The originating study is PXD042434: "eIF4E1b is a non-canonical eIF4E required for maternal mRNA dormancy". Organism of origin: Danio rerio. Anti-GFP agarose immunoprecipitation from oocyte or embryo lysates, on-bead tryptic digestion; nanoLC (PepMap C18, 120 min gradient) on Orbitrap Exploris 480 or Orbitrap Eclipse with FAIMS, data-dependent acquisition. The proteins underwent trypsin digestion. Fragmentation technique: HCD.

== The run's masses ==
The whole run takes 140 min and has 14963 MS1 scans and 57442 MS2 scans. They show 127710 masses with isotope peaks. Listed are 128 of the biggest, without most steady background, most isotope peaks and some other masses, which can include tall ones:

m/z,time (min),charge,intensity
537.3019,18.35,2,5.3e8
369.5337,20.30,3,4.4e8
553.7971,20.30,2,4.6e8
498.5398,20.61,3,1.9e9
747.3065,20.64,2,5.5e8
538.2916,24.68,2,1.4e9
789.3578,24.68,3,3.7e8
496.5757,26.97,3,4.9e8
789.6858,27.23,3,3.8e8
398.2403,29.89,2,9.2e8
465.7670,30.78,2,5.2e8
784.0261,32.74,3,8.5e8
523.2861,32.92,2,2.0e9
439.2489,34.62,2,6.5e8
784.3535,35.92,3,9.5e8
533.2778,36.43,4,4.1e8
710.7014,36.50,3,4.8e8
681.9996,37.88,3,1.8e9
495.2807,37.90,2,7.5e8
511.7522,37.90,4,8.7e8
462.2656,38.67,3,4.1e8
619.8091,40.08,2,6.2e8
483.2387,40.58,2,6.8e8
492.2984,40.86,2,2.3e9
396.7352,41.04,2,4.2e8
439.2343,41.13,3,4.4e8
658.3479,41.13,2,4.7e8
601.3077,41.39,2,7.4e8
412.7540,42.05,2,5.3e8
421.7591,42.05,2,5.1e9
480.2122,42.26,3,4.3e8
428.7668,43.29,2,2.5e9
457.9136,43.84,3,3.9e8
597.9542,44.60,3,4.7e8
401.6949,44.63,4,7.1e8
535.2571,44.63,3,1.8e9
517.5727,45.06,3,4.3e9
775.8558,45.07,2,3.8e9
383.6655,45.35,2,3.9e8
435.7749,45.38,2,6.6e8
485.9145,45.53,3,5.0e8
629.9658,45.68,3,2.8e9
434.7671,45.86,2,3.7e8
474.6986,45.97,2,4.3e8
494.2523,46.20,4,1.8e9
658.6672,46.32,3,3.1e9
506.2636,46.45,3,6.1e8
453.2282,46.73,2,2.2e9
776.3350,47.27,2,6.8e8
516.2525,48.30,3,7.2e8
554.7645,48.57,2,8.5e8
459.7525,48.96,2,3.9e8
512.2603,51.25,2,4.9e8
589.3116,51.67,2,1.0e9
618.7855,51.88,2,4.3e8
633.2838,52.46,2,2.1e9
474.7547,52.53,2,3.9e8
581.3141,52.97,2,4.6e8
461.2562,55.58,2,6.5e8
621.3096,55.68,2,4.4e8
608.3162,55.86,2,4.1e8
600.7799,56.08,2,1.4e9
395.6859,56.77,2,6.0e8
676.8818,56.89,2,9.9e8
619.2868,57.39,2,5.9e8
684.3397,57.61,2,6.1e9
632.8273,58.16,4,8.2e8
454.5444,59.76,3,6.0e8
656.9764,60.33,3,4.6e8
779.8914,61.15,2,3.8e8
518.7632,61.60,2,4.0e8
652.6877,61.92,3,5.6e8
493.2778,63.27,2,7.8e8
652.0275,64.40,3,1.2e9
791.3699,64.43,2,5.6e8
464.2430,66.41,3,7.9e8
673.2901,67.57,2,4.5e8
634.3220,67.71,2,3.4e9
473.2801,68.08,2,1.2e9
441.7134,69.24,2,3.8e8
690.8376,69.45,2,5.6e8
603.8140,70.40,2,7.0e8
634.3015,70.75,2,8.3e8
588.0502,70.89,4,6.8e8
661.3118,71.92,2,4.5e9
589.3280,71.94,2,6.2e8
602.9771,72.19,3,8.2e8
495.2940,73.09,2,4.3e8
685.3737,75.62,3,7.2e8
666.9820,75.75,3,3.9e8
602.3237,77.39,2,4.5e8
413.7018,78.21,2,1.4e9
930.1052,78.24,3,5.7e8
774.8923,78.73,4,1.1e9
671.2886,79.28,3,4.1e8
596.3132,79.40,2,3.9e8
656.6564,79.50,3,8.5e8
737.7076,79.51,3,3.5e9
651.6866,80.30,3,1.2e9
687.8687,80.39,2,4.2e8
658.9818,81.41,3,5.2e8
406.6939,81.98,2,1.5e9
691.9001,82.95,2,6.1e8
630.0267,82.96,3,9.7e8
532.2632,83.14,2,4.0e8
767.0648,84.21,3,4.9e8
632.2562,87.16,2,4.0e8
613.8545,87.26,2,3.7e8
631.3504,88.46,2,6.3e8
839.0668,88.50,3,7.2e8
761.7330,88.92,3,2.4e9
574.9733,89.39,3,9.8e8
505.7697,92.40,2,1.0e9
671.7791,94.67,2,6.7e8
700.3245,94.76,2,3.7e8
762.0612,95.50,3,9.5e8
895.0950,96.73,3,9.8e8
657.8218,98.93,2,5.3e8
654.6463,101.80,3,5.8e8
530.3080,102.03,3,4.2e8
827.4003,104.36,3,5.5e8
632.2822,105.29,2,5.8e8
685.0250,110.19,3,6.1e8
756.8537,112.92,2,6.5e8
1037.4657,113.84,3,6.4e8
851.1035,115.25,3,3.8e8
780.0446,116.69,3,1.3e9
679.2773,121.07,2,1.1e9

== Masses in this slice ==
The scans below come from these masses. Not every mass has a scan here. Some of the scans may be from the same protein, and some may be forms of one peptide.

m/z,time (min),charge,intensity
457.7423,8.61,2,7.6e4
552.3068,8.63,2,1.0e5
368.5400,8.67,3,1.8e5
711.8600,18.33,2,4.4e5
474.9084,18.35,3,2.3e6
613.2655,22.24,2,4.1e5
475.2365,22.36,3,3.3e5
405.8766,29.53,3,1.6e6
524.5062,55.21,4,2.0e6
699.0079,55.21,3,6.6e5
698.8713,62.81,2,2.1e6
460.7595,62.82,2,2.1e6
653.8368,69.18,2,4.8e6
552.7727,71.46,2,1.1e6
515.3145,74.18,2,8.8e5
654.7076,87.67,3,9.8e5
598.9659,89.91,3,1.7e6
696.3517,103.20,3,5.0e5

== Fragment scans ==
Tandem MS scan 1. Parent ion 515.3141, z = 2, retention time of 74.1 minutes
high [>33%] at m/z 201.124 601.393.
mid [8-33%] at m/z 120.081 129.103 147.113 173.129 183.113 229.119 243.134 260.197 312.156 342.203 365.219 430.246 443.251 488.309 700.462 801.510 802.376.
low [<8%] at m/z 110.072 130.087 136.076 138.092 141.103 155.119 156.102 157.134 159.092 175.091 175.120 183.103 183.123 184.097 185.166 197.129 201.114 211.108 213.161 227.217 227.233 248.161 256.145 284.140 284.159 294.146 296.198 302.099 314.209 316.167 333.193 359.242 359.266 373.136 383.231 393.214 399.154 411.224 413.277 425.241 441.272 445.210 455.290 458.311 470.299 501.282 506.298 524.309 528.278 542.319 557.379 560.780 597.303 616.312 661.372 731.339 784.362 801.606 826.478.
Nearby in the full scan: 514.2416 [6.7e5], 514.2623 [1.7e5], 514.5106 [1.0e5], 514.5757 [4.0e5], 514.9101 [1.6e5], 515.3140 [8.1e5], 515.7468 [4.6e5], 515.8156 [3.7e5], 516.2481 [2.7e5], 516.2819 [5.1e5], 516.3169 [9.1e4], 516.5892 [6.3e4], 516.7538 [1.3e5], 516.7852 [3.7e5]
Explained peaks: 147.113 [y1] | 260.197 [y2] | 359.266 [y3] | 488.309 [y4] | 601.393 [y5] | 700.462 [y6] | 801.510 [y7] | 229.119 [b2] | 542.319 [b5] | 129.103 [y1-H2O] | 130.087 [y1-NH3] | 470.299 [y4-H2O] | 211.108 [b2-H2O] | 312.156 [b3-H2O] | 411.224 [b4-H2O] | 524.309 [b5-H2O] | 201.124 [a2] | 185.166 [internal-VL-CO] | 213.161 [internal-VL] | 243.134 [internal-LE] | 296.198 [internal-TVL-H2O] | 314.209 [internal-TVL] | 342.203 [internal-VLE] | 413.277 [internal-VTVL] | 441.272 [internal-VLEV] | 443.251 [internal-TVLE] | 455.290 [internal-LEVI]
Putative IDs:
1) EVTVLEVIK (confident)
Likely co-fragmented peptide: DLADDAPWK [z=2] - 333.193 [y2] | 430.246 [y3] | 501.282 [y4] | 616.312 [y5] | 731.339 [y6] | 802.376 [y7]

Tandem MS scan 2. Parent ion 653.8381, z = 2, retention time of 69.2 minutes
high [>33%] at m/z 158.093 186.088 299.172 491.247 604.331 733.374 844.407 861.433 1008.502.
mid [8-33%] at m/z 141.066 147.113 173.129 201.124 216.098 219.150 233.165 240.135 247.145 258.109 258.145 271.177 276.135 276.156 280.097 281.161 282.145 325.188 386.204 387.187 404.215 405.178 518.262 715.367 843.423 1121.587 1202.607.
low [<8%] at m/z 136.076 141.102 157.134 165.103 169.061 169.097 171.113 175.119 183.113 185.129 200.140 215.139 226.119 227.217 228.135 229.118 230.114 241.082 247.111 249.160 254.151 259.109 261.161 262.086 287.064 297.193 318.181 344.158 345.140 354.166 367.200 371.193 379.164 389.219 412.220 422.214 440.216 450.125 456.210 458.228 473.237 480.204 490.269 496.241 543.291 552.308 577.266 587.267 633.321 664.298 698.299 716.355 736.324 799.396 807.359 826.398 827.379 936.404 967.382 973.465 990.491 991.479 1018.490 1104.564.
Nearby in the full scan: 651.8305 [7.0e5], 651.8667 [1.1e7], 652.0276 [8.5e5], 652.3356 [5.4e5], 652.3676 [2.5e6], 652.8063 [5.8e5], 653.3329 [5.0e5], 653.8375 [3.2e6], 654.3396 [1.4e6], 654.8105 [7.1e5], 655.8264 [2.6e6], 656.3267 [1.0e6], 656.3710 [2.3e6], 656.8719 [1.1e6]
Explained peaks: 147.113 [y1] | 276.156 [y2] | 404.215 [y3] | 491.247 [y4] | 604.331 [y5] | 733.374 [y6] | 861.433 [y7] | 1008.502 [y8] | 1121.587 [y9] | 186.088 [b2] | 299.172 [b3] | 258.145 [y2-H2O] | 386.204 [y3-H2O] | 387.187 [y3-NH3] | 473.237 [y4-H2O] | 715.367 [y6-H2O] | 843.423 [y7-H2O] | 844.407 [y7-NH3] | 422.214 [y7-H2O^2+] | 990.491 [y8-H2O] | 991.479 [y8-NH3] | 496.241 [y8-NH3^2+] | 1104.564 [y9-NH3] | 169.061 [b2-NH3] | 281.161 [b3-H2O] | 282.145 [b3-NH3] | 799.396 [b7-NH3] | 158.093 [a2] | 271.177 [a3] | 157.134 [internal-AL-CO] | 173.129 [internal-IS-CO] | 183.113 [internal-IS-H2O] | 185.129 [internal-AL] | 201.124 [internal-IS] | 216.098 [internal-SQ] | 230.114 [internal-QE-CO] | 233.165 [internal-LF-CO] | 258.109 [internal-QE] | 261.161 [internal-LF] | 276.135 [internal-FQ] | 345.140 [internal-SQE] | 371.193 [internal-QEI] | 389.219 [internal-LFQ] | 405.178 [internal-FQE] | 458.228 [internal-QEIS] | 518.262 [internal-LFQE]
Putative IDs:
1) NALFQEISQEK (confident)

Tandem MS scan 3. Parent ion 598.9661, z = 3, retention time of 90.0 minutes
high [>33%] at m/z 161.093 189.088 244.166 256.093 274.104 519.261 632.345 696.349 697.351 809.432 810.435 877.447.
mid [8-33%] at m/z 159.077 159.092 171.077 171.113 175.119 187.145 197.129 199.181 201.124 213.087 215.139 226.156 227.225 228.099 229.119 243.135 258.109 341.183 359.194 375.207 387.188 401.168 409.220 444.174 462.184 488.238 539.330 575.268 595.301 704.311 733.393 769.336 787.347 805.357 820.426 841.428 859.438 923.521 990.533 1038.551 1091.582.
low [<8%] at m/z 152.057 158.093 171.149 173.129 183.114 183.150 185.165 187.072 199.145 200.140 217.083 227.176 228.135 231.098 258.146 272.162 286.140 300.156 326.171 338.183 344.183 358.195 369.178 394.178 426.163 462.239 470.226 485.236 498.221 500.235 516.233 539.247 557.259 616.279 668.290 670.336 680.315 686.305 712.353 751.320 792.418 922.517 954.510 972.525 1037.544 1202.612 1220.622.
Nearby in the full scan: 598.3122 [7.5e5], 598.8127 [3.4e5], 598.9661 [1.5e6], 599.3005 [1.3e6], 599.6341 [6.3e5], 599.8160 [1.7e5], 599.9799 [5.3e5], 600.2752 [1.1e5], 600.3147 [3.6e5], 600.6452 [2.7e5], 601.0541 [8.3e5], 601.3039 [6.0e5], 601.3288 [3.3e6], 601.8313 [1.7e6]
Explained peaks: 244.166 [y2] | 375.207 [y3] | 462.239 [y4] | 519.261 [y5] | 632.345 [y6] | 733.393 [y7] | 820.426 [y8] | 877.447 [y9] | 990.533 [y10] | 1091.582 [y11] | 1220.622 [y12] | 189.088 [b2] | 462.184 [b5] | 575.268 [b6] | 704.311 [b7] | 805.357 [b8] | 226.156 [y2-H2O] | 358.195 [y7-H2O^2+] | 859.438 [y9-H2O] | 972.525 [y10-H2O] | 1202.612 [y12-H2O] | 171.077 [b2-H2O] | 258.109 [b3-H2O] | 444.174 [b5-H2O] | 557.259 [b6-H2O] | 686.305 [b7-H2O] | 787.347 [b8-H2O] | 161.093 [a2] | 256.093 [internal-SGE-H2O] | 258.146 [internal-LGS] | 272.162 [internal-TLG] | 274.104 [internal-SGE] | 300.156 [internal-GEL] | 326.171 [internal-LET-H2O] | 344.183 [internal-LET] | 359.194 [internal-TLGS] | 387.188 [internal-SGEL]
Putative IDs:
1) STSGELETLGSTLGSMPK (confident)

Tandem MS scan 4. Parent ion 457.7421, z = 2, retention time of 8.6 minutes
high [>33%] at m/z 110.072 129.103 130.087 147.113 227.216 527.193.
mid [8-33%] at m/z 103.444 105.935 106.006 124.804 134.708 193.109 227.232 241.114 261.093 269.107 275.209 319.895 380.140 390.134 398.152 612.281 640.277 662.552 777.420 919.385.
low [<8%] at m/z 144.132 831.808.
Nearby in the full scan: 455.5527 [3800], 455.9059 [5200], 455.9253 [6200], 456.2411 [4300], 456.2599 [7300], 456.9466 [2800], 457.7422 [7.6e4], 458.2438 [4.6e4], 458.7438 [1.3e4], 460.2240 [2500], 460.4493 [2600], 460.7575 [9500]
Explained peaks: 147.113 [y1] | 275.209 [y2] | 777.420 [y6] | 269.107 [b2] | 398.152 [b3] | 527.193 [b4] | 640.277 [b5] | 129.103 [y1-H2O] | 130.087 [y1-NH3] | 380.140 [b3-H2O] | 241.114 [a2] | 612.281 [a5] | 261.093 [internal-ME] | 390.134 [internal-MEE] | 110.072 [H immonium]
Putative IDs:
1) HMEEIKK (confident)

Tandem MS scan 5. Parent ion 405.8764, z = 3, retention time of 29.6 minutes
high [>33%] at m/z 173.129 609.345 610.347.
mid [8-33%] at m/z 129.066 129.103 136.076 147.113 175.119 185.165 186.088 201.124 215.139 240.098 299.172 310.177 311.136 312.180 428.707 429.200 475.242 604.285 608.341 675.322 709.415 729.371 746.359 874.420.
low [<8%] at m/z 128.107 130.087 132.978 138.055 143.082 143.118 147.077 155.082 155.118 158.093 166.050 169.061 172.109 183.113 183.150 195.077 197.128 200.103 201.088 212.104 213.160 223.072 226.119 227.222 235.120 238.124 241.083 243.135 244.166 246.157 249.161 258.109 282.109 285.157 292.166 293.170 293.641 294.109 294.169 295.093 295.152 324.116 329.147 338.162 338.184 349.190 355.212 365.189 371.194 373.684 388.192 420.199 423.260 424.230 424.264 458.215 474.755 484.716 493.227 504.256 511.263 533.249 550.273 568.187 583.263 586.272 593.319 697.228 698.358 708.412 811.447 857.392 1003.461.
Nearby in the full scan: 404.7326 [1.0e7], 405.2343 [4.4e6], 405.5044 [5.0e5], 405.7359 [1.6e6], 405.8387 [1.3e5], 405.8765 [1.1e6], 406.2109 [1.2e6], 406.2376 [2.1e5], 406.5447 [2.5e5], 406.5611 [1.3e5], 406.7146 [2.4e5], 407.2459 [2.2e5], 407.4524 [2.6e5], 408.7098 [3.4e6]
Explained peaks: 175.119 [y1] | 312.180 [y2] | 475.242 [y3] | 238.124 [y3^2+] | 604.285 [y4] | 675.322 [y5] | 338.162 [y5^2+] | 746.359 [y6] | 373.684 [y6^2+] | 874.420 [y7] | 1003.461 [y8] | 213.160 [b2] | 158.093 [y1-NH3] | 294.169 [y2-H2O] | 295.152 [y2-NH3] | 458.215 [y3-NH3] | 586.272 [y4-H2O] | 293.641 [y4-H2O^2+] | 857.392 [y7-NH3] | 428.707 [y7-H2O^2+] | 429.200 [y7-NH3^2+] | 493.227 [y8-H2O^2+] | 185.165 [a2] | 311.136 [internal-EQA-H2O] | 329.147 [internal-EQA] | 371.194 [internal-LEQ] | 136.076 [Y immonium]
Putative IDs:
1) VLEQAAEYHR (confident)

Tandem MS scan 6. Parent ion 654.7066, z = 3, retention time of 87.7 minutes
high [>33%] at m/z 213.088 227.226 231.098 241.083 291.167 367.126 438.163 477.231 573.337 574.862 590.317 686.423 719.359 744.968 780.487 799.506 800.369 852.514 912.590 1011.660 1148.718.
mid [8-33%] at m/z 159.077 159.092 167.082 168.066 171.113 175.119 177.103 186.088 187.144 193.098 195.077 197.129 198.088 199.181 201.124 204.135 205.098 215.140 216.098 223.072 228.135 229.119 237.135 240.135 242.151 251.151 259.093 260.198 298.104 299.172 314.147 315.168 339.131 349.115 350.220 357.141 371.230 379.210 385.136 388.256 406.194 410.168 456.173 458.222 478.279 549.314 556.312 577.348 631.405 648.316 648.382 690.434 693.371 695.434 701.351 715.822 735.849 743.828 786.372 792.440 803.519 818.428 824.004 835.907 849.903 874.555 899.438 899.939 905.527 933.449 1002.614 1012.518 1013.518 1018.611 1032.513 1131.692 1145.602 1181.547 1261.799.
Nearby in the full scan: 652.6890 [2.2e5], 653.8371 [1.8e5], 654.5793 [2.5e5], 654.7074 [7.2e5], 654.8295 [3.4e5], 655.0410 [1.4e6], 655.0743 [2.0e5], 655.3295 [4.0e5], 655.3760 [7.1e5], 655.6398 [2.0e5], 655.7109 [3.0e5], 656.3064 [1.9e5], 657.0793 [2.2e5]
Explained peaks: 260.198 [y2] | 388.256 [y3] | 573.337 [y5] | 686.423 [y6] | 799.506 [y7] | 912.590 [y8] | 1011.660 [y9] | 1148.718 [y10] | 574.862 [y10^2+] | 1261.799 [y11] | 631.405 [y11^2+] | 695.434 [y12^2+] | 744.968 [y13^2+] | 780.487 [y14^2+] | 824.004 [y15^2+] | 852.514 [y16^2+] | 259.093 [b2] | 371.230 [y3-NH3] | 556.312 [y5-NH3] | 1131.692 [y10-NH3] | 241.083 [b2-H2O] | 298.104 [b3-H2O] | 385.136 [b4-H2O] | 456.173 [b5-H2O] | 933.449 [b9-H2O] | 1032.513 [b10-H2O] | 1145.602 [b11-H2O] | 231.098 [a2] | 159.077 [internal-SA] | 171.113 [internal-AV] | 186.088 [internal-GQ] | 198.088 [internal-GSA-H2O] | 216.098 [internal-GSA] | 228.135 [internal-VQ] | 237.135 [internal-HV] | 242.151 [internal-QL] | 251.151 [internal-LH] | 299.172 [internal-AVQ] | 314.147 [internal-GQQ] | 315.168 [internal-GSAV] | 350.220 [internal-LHV] | 379.210 [internal-QLH] | 478.279 [internal-VQLH]
Putative IDs:
1) EEGSAVQLHVLLLGQQLK (confident)

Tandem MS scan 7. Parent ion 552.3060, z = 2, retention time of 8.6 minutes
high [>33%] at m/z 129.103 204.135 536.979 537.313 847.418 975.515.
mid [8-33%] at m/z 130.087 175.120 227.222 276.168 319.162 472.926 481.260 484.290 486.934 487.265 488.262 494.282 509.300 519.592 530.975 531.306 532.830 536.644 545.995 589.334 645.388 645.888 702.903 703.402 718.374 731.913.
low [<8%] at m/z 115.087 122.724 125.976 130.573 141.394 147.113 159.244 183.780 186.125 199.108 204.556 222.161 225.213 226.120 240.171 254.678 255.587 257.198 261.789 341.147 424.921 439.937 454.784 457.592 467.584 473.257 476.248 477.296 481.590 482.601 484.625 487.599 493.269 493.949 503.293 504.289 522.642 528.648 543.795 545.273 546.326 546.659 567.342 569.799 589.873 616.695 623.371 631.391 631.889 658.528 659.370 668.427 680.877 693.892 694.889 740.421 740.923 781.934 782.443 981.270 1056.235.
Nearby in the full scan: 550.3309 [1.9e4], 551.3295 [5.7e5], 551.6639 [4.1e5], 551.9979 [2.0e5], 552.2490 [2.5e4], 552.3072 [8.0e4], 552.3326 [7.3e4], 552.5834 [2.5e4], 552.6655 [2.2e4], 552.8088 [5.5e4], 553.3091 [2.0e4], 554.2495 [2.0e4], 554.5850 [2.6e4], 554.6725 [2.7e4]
Explained peaks: 175.120 [y1] | 276.168 [y2] | 476.248 [y4] | 589.334 [y5] | 718.374 [y6] | 847.418 [y7] | 975.515 [y8] | 488.262 [y8^2+] | 257.198 [b2] | 240.171 [b2-NH3] | 543.795 [p-NH3^2+]
Putative IDs:
1) KKEEIAETR (confident)

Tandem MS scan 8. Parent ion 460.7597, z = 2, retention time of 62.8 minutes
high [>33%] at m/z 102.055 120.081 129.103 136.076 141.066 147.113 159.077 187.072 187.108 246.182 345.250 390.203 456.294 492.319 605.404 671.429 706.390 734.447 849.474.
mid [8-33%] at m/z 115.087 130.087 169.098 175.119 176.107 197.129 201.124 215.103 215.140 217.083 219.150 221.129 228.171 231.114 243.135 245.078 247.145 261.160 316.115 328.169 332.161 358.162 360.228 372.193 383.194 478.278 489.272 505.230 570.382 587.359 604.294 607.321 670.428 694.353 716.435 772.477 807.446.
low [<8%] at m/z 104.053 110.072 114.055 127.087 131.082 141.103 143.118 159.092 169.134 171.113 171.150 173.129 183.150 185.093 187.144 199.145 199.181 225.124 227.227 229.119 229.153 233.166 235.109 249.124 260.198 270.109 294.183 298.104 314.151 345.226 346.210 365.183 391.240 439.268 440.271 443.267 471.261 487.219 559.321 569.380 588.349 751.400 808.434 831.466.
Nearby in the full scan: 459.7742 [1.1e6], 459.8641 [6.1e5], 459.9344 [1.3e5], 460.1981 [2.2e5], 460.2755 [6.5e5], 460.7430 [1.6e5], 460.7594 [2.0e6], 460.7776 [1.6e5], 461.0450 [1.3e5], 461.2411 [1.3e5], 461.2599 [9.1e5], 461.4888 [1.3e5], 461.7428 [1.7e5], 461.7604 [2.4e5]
Explained peaks: 147.113 [y1] | 246.182 [y2] | 345.250 [y3] | 492.319 [y4] | 605.404 [y5] | 734.447 [y6] | 849.474 [y7] | 187.072 [b2] | 316.115 [b3] | 129.103 [y1-H2O] | 130.087 [y1-NH3] | 228.171 [y2-H2O] | 229.153 [y2-NH3] | 716.435 [y6-H2O] | 831.466 [y7-H2O] | 298.104 [b3-H2O] | 159.077 [a2] | 346.210 [internal-FVV] | 358.162 [internal-DEL] | 360.228 [internal-LFV] | 372.193 [internal-ELF-H2O] | 390.203 [internal-ELF] | 489.272 [internal-ELFV] | 505.230 [internal-DELF] | 102.055 [E immonium] | 120.081 [F immonium]
Putative IDs:
1) ADELFVVK (confident)

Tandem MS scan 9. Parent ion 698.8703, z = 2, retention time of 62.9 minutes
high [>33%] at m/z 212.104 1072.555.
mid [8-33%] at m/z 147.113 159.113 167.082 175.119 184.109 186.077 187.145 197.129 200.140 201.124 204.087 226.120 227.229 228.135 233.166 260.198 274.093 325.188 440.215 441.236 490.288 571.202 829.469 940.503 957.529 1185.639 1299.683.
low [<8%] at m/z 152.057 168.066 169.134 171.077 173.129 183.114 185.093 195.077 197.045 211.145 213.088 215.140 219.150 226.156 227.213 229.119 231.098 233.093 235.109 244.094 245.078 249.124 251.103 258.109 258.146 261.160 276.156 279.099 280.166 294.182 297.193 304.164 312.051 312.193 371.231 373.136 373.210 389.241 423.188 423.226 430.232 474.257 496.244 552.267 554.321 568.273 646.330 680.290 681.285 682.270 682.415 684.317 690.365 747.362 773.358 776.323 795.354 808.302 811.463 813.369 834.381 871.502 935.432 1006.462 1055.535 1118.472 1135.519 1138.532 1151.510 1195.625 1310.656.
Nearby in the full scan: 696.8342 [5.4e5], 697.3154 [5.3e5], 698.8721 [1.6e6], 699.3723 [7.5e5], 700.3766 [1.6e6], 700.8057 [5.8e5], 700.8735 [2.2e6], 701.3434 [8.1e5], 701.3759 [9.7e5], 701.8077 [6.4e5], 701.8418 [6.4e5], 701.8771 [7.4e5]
Explained peaks: 147.113 [y1] | 260.198 [y2] | 389.241 [y3] | 490.288 [y4] | 829.469 [y7] | 957.529 [y8] | 1072.555 [y9] | 1185.639 [y10] | 1299.683 [y11] | 212.104 [b2] | 325.188 [b3] | 440.215 [b4] | 568.273 [b5] | 371.231 [y3-H2O] | 682.415 [y6-H2O] | 811.463 [y7-H2O] | 940.503 [y8-NH3] | 1055.535 [y9-NH3] | 195.077 [b2-NH3] | 423.188 [b4-NH3] | 680.290 [b6-NH3] | 184.109 [a2] | 297.193 [a3] | 690.365 [p-NH3^2+] | 187.145 [internal-LT-CO] | 197.129 [internal-LT-H2O] | 200.140 [internal-NI-CO] | 201.124 [internal-ID-CO] | 211.145 [internal-PL] | 213.088 [internal-TE-H2O] | 215.140 [internal-LT] | 228.135 [internal-NI] | 229.119 [internal-ID] | 231.098 [internal-TE] | 244.094 [internal-DQ] | 258.109 [internal-QE] | 294.182 [internal-PLT-H2O] | 312.193 [internal-PLT] | 373.136 [internal-DQE] | 441.236 [internal-EPLT] | 554.321 [internal-PLTEI]
Putative IDs:
1) PNIDQEPLTEIK (confident)

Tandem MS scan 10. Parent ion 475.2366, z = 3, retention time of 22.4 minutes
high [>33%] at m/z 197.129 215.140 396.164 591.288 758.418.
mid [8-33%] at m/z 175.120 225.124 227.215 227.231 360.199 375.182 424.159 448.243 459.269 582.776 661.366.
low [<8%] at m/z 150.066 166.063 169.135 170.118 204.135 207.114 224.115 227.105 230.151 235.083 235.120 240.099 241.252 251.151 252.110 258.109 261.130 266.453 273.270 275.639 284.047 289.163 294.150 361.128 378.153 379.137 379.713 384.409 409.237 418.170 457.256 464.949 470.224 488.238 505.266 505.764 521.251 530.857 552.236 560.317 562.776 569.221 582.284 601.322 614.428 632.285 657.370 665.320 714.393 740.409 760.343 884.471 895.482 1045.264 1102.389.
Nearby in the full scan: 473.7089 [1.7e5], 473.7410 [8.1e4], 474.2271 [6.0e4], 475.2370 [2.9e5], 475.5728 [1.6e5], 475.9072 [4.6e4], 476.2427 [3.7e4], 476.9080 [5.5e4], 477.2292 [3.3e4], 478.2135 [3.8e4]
Explained peaks: 175.120 [y1] | 289.163 [y2] | 360.199 [y3] | 459.269 [y4] | 560.317 [y5] | 661.366 [y6] | 758.418 [y7] | 379.713 [y7^2+] | 895.482 [y8] | 448.243 [y8^2+] | 505.266 [y9^2+] | 562.776 [y10^2+] | 591.288 [y11^2+] | 740.409 [y7-H2O] | 582.284 [y11-H2O^2+] | 582.776 [y11-NH3^2+] | 225.124 [b2-H2O] | 215.140 [a2] | 224.115 [internal-NH-CO] | 235.120 [internal-HP] | 252.110 [internal-NH] | 424.159 [internal-GN(deam)NH] | 505.764 [y9^2+ M+1]
Putative IDs:
1) EIGN(deam)NHPTTVANR (leaning)
2) EIGNN(deam)HPTTVANR (doubtful)
Positional isomers that this scan does not fully resolve.

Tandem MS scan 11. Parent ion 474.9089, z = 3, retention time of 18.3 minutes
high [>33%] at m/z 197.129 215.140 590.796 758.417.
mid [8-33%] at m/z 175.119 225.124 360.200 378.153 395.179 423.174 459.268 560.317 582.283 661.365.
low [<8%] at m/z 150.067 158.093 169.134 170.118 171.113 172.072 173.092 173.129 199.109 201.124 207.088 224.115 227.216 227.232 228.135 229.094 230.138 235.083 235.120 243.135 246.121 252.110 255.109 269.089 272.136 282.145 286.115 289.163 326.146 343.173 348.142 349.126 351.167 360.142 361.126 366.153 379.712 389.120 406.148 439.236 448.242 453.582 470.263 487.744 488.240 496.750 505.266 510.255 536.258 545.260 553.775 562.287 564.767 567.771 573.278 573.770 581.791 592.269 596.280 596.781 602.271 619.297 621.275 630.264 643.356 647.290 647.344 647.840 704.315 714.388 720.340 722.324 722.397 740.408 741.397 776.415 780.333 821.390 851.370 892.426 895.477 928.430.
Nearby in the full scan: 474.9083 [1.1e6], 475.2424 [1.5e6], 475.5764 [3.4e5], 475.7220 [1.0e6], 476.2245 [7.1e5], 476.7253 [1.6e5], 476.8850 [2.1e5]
Explained peaks: 175.119 [y1] | 289.163 [y2] | 360.200 [y3] | 459.268 [y4] | 230.138 [y4^2+] | 560.317 [y5] | 661.365 [y6] | 758.417 [y7] | 379.712 [y7^2+] | 895.477 [y8] | 448.242 [y8^2+] | 505.266 [y9^2+] | 562.287 [y10^2+] | 590.796 [y11^2+] | 647.344 [y12^2+] | 243.135 [b2] | 158.093 [y1-NH3] | 272.136 [y2-NH3] | 343.173 [y3-NH3] | 643.356 [y6-H2O] | 740.408 [y7-H2O] | 741.397 [y7-NH3] | 439.236 [y8-H2O^2+] | 496.750 [y9-NH3^2+] | 553.775 [y10-NH3^2+] | 581.791 [y11-H2O^2+] | 582.283 [y11-NH3^2+] | 225.124 [b2-H2O] | 282.145 [b3-H2O] | 647.290 [b6-H2O] | 215.140 [a2] | 171.113 [internal-IG] | 172.072 [internal-GN] | 173.129 [internal-TV-CO] | 199.109 [internal-PT] | 201.124 [internal-TV] | 224.115 [internal-NH-CO] | 229.094 [internal-NN] | 235.120 [internal-HP] | 252.110 [internal-NH] | 286.115 [internal-GNN] | 366.153 [internal-NNH] | 423.174 [internal-GNNH] | 470.263 [internal-PTTVA] | 647.840 [y12^2+ M+1]
Putative IDs:
1) EIGNNHPTTVANR (confident)

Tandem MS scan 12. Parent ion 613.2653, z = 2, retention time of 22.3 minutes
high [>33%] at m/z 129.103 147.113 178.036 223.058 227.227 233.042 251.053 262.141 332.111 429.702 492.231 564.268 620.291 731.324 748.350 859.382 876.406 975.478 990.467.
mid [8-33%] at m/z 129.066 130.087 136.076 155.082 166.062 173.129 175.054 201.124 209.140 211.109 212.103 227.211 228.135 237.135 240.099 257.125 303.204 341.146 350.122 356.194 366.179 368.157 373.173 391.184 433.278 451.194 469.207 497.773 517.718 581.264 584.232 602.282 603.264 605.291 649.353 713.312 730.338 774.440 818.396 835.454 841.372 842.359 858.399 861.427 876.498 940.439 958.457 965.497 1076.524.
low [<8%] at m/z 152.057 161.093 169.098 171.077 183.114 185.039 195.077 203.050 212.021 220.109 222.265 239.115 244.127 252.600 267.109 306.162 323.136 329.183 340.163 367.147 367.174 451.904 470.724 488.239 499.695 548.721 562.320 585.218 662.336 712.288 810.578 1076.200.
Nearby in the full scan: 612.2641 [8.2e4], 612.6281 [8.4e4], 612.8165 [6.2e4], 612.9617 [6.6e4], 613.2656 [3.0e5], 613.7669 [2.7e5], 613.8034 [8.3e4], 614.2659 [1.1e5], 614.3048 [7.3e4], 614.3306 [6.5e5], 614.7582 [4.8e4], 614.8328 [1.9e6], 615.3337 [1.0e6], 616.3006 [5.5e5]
Explained peaks: 147.113 [y1] | 262.141 [y2] | 391.184 [y3] | 492.231 [y4] | 620.291 [y5] | 748.350 [y6] | 876.406 [y7] | 975.478 [y8] | 488.239 [y8^2+] | 1076.524 [y9] | 251.053 [b2] | 350.122 [b3] | 129.103 [y1-H2O] | 130.087 [y1-NH3] | 244.127 [y2-H2O] | 373.173 [y3-H2O] | 602.282 [y5-H2O] | 603.264 [y5-NH3] | 730.338 [y6-H2O] | 731.324 [y6-NH3] | 858.399 [y7-H2O] | 859.382 [y7-NH3] | 429.702 [y7-H2O^2+] | 958.457 [y8-NH3] | 233.042 [b2-H2O] | 332.111 [b3-H2O] | 223.058 [a2] | 173.129 [internal-TV-CO] | 183.114 [internal-TV-H2O] | 201.124 [internal-TV] | 228.135 [internal-VQ] | 257.125 [internal-QQ] | 329.183 [internal-TVQ] | 356.194 [internal-VQQ]
Putative IDs:
1) C[+45.9877]TVQQQTEDK (fairly confident)

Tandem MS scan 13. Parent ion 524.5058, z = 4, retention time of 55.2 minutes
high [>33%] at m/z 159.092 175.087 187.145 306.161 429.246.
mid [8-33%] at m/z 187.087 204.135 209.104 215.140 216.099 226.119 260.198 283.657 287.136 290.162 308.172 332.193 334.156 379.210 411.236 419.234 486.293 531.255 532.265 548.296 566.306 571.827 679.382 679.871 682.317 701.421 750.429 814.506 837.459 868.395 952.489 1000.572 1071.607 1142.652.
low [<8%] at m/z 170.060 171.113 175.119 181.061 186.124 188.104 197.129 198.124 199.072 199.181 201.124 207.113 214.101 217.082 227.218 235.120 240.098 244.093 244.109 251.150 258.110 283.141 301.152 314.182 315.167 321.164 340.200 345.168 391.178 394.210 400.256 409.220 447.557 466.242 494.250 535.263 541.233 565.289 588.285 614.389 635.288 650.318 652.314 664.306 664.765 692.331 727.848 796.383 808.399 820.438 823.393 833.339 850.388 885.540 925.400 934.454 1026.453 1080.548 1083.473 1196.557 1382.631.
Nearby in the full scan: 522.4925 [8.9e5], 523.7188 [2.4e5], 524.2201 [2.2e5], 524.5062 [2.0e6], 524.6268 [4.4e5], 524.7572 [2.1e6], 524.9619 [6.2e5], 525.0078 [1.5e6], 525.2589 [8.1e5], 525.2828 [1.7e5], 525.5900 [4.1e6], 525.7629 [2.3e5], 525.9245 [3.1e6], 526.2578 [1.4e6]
Explained peaks: 204.135 [y2] | 332.193 [y3] | 429.246 [y4] | 566.306 [y5] | 283.657 [y5^2+] | 340.200 [y6^2+] | 750.429 [y7] | 837.459 [y8] | 419.234 [y8^2+] | 952.489 [y9] | 1080.548 [y10] | 692.331 [y13^2+] | 727.848 [y14^2+] | 796.383 [y15^2+] | 531.255 [y15^3+] | 334.156 [b2] | 391.178 [b3] | 321.164 [b5^2+] | 186.124 [y2-H2O] | 314.182 [y3-H2O] | 315.167 [y3-NH3] | 411.236 [y4-H2O] | 820.438 [y8-NH3] | 532.265 [y10-NH3^2+] | 306.161 [a2] | 283.141 [internal-PQG] | 308.172 [internal-GIH] | 379.210 [internal-GIHA] | 409.220 [internal-IHAS] | 494.250 [internal-WGIH] | 159.092 [W immonium]
Putative IDs:
1) FWGIHASSEQDSALHPQGK (confident)
Likely co-fragmented peptide: TLSQAADALSKPELK [z=3] - 215.140 [b2] | 260.198 [y2] | 486.293 [y4] | 614.389 [y5] | 701.421 [y6] | 814.506 [y7] | 885.540 [y8] | 1000.572 [y9] | 1071.607 [y10] | 1142.652 [y11]

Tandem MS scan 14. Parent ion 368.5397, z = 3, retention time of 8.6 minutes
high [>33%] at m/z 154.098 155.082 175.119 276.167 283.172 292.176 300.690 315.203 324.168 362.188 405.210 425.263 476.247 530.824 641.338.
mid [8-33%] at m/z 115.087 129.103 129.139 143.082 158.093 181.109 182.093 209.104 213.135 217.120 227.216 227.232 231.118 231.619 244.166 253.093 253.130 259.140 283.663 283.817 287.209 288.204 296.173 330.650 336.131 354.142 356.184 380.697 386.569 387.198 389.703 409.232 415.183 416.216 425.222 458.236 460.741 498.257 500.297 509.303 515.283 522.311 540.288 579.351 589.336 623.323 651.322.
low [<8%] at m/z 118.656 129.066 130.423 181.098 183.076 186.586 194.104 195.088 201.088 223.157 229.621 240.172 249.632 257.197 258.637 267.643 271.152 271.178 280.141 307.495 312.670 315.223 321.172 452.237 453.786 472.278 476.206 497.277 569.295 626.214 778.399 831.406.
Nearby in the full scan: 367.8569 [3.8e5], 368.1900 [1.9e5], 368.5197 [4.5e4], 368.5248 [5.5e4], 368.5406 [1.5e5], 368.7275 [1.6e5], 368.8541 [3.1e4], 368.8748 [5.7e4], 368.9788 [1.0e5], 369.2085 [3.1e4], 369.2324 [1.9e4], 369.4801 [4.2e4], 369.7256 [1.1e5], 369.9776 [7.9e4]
The same neutral mass as scan 7, in a different charge state and at about the same time. The peaks in common include scan 7's b2, y1, y2, y4 and y5.
Explained peaks: 175.119 [y1] | 276.167 [y2] | 405.210 [y3] | 476.247 [y4] | 589.336 [y5] | 257.197 [b2] | 129.103 [b2^2+] | 515.283 [b4] | 158.093 [y1-NH3] | 259.140 [y2-NH3] | 387.198 [y3-H2O] | 194.104 [y3-H2O^2+] | 458.236 [y4-H2O] | 229.621 [y4-H2O^2+] | 240.172 [b2-NH3] | 497.277 [b4-H2O] | 498.257 [b4-NH3] | 249.632 [b4-NH3^2+]
Putative IDs:
1) KKEEIAETR (confident)

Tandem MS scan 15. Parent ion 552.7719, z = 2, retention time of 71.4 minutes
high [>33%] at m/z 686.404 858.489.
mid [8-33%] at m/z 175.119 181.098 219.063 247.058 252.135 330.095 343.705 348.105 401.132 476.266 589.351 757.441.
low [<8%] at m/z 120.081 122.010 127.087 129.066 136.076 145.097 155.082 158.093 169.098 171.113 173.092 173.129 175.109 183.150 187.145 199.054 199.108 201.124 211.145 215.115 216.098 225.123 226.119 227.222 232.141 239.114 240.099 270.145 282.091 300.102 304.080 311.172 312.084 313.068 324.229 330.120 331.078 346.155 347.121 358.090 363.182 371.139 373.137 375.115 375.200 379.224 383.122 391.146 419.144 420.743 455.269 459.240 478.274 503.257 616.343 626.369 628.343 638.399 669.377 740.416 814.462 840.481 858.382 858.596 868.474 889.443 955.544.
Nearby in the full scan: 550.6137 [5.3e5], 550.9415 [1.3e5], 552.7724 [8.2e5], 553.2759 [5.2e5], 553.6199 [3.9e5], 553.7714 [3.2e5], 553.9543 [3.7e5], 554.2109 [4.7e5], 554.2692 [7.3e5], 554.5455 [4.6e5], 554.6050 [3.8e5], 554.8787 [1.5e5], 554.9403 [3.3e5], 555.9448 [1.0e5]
Explained peaks: 175.119 [y1] | 232.141 [y2] | 363.182 [y3] | 476.266 [y4] | 589.351 [y5] | 686.404 [y6] | 343.705 [y6^2+] | 757.441 [y7] | 379.224 [y7^2+] | 858.489 [y8] | 955.544 [y9] | 478.274 [y9^2+] | 247.058 [b2] | 348.105 [b3] | 419.144 [b4] | 158.093 [y1-NH3] | 215.115 [y2-NH3] | 346.155 [y3-NH3] | 459.240 [y4-NH3] | 669.377 [y6-NH3] | 740.416 [y7-NH3] | 840.481 [y8-H2O] | 420.743 [y8-H2O^2+] | 330.095 [b3-H2O] | 401.132 [b4-H2O] | 122.010 [a1] | 219.063 [a2] | 391.146 [a4] | 145.097 [internal-TA-CO] | 155.082 [internal-TA-H2O] | 169.098 [internal-AP] | 171.113 [internal-PT-CO] | 173.092 [internal-TA] | 181.098 [internal-PT-H2O] | 183.150 [internal-PI-CO] | 199.108 [internal-PT] | 211.145 [internal-PI] | 252.135 [internal-PTA-H2O] | 270.145 [internal-PTA] | 324.229 [internal-PIL] | 455.269 [internal-PILM]
Putative IDs:
1) C[+45.9877]PTAPILMGR (fairly confident)

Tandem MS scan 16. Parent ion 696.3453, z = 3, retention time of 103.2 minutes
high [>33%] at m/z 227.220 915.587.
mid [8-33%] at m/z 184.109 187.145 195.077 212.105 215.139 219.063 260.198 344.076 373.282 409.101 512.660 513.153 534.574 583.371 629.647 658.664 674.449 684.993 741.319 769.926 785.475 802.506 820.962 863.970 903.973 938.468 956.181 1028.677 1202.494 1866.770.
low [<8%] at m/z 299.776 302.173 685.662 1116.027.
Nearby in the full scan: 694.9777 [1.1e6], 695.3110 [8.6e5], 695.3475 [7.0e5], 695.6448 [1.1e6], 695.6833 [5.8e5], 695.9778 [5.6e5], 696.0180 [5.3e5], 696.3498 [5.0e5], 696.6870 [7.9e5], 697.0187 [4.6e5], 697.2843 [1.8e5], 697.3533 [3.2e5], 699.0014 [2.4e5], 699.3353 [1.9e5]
Explained peaks: 260.198 [y2] | 373.282 [y3] | 187.145 [y3^2+] | 674.449 [y6] | 802.506 [y7] | 915.587 [y8] | 1028.677 [y9] | 583.371 [y10^2+] | 769.926 [y13^2+] | 863.970 [y15^2+] | 938.468 [y16^2+] | 212.105 [b2] | 785.475 [y7-NH3] | 195.077 [b2-NH3] | 344.076 [b3-NH3] | 184.109 [a2] | 215.139 [internal-IT] | 302.173 [internal-SIT]
Putative IDs:
1) NPC[+45.9877]STDEEHLLQSITIIK (fairly confident)

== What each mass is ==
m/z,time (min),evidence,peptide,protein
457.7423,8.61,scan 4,HMEEIKK,stk31
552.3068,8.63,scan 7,KKEEIAETR,stk31
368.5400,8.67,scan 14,KKEEIAETR,stk31
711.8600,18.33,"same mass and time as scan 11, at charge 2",EIGNNHPTTVANR,stk31
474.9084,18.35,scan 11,EIGNNHPTTVANR,stk31
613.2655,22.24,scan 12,C[+45.9877]TVQQQTEDK,stk31
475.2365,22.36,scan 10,EIGN(deam)NHPTTVANR (site uncertain),stk31
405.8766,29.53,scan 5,VLEQAAEYHR,stk31
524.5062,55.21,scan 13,FWGIHASSEQDSALHPQGK,stk31
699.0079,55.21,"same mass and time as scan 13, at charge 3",FWGIHASSEQDSALHPQGK,stk31
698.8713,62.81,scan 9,PNIDQEPLTEIK,stk31
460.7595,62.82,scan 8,ADELFVVK,stk31
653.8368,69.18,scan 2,NALFQEISQEK,stk31
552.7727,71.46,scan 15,C[+45.9877]PTAPILMGR,stk31
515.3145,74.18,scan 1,EVTVLEVIK,mvp
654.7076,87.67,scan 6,EEGSAVQLHVLLLGQQLK,stk31
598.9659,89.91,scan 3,STSGELETLGSTLGSMPK,stk31
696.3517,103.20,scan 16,NPC[+45.9877]STDEEHLLQSITIIK,stk31

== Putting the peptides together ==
- Scans 2, 3, 4, 5, 6, 7, 8, 9, 10, 11, 12, 13, 14, 15 and 16: 13 peptides of Serine/threonine-protein kinase 31 isoform X1 (stk31, A0AC58HF18). These scans cover residues 46-55, 75-84, 121-139, 213-230, 259-270, 308-314, 317-334, 352-364, 382-399, 628-635, 669-688 and 772-781 of its 977 residues.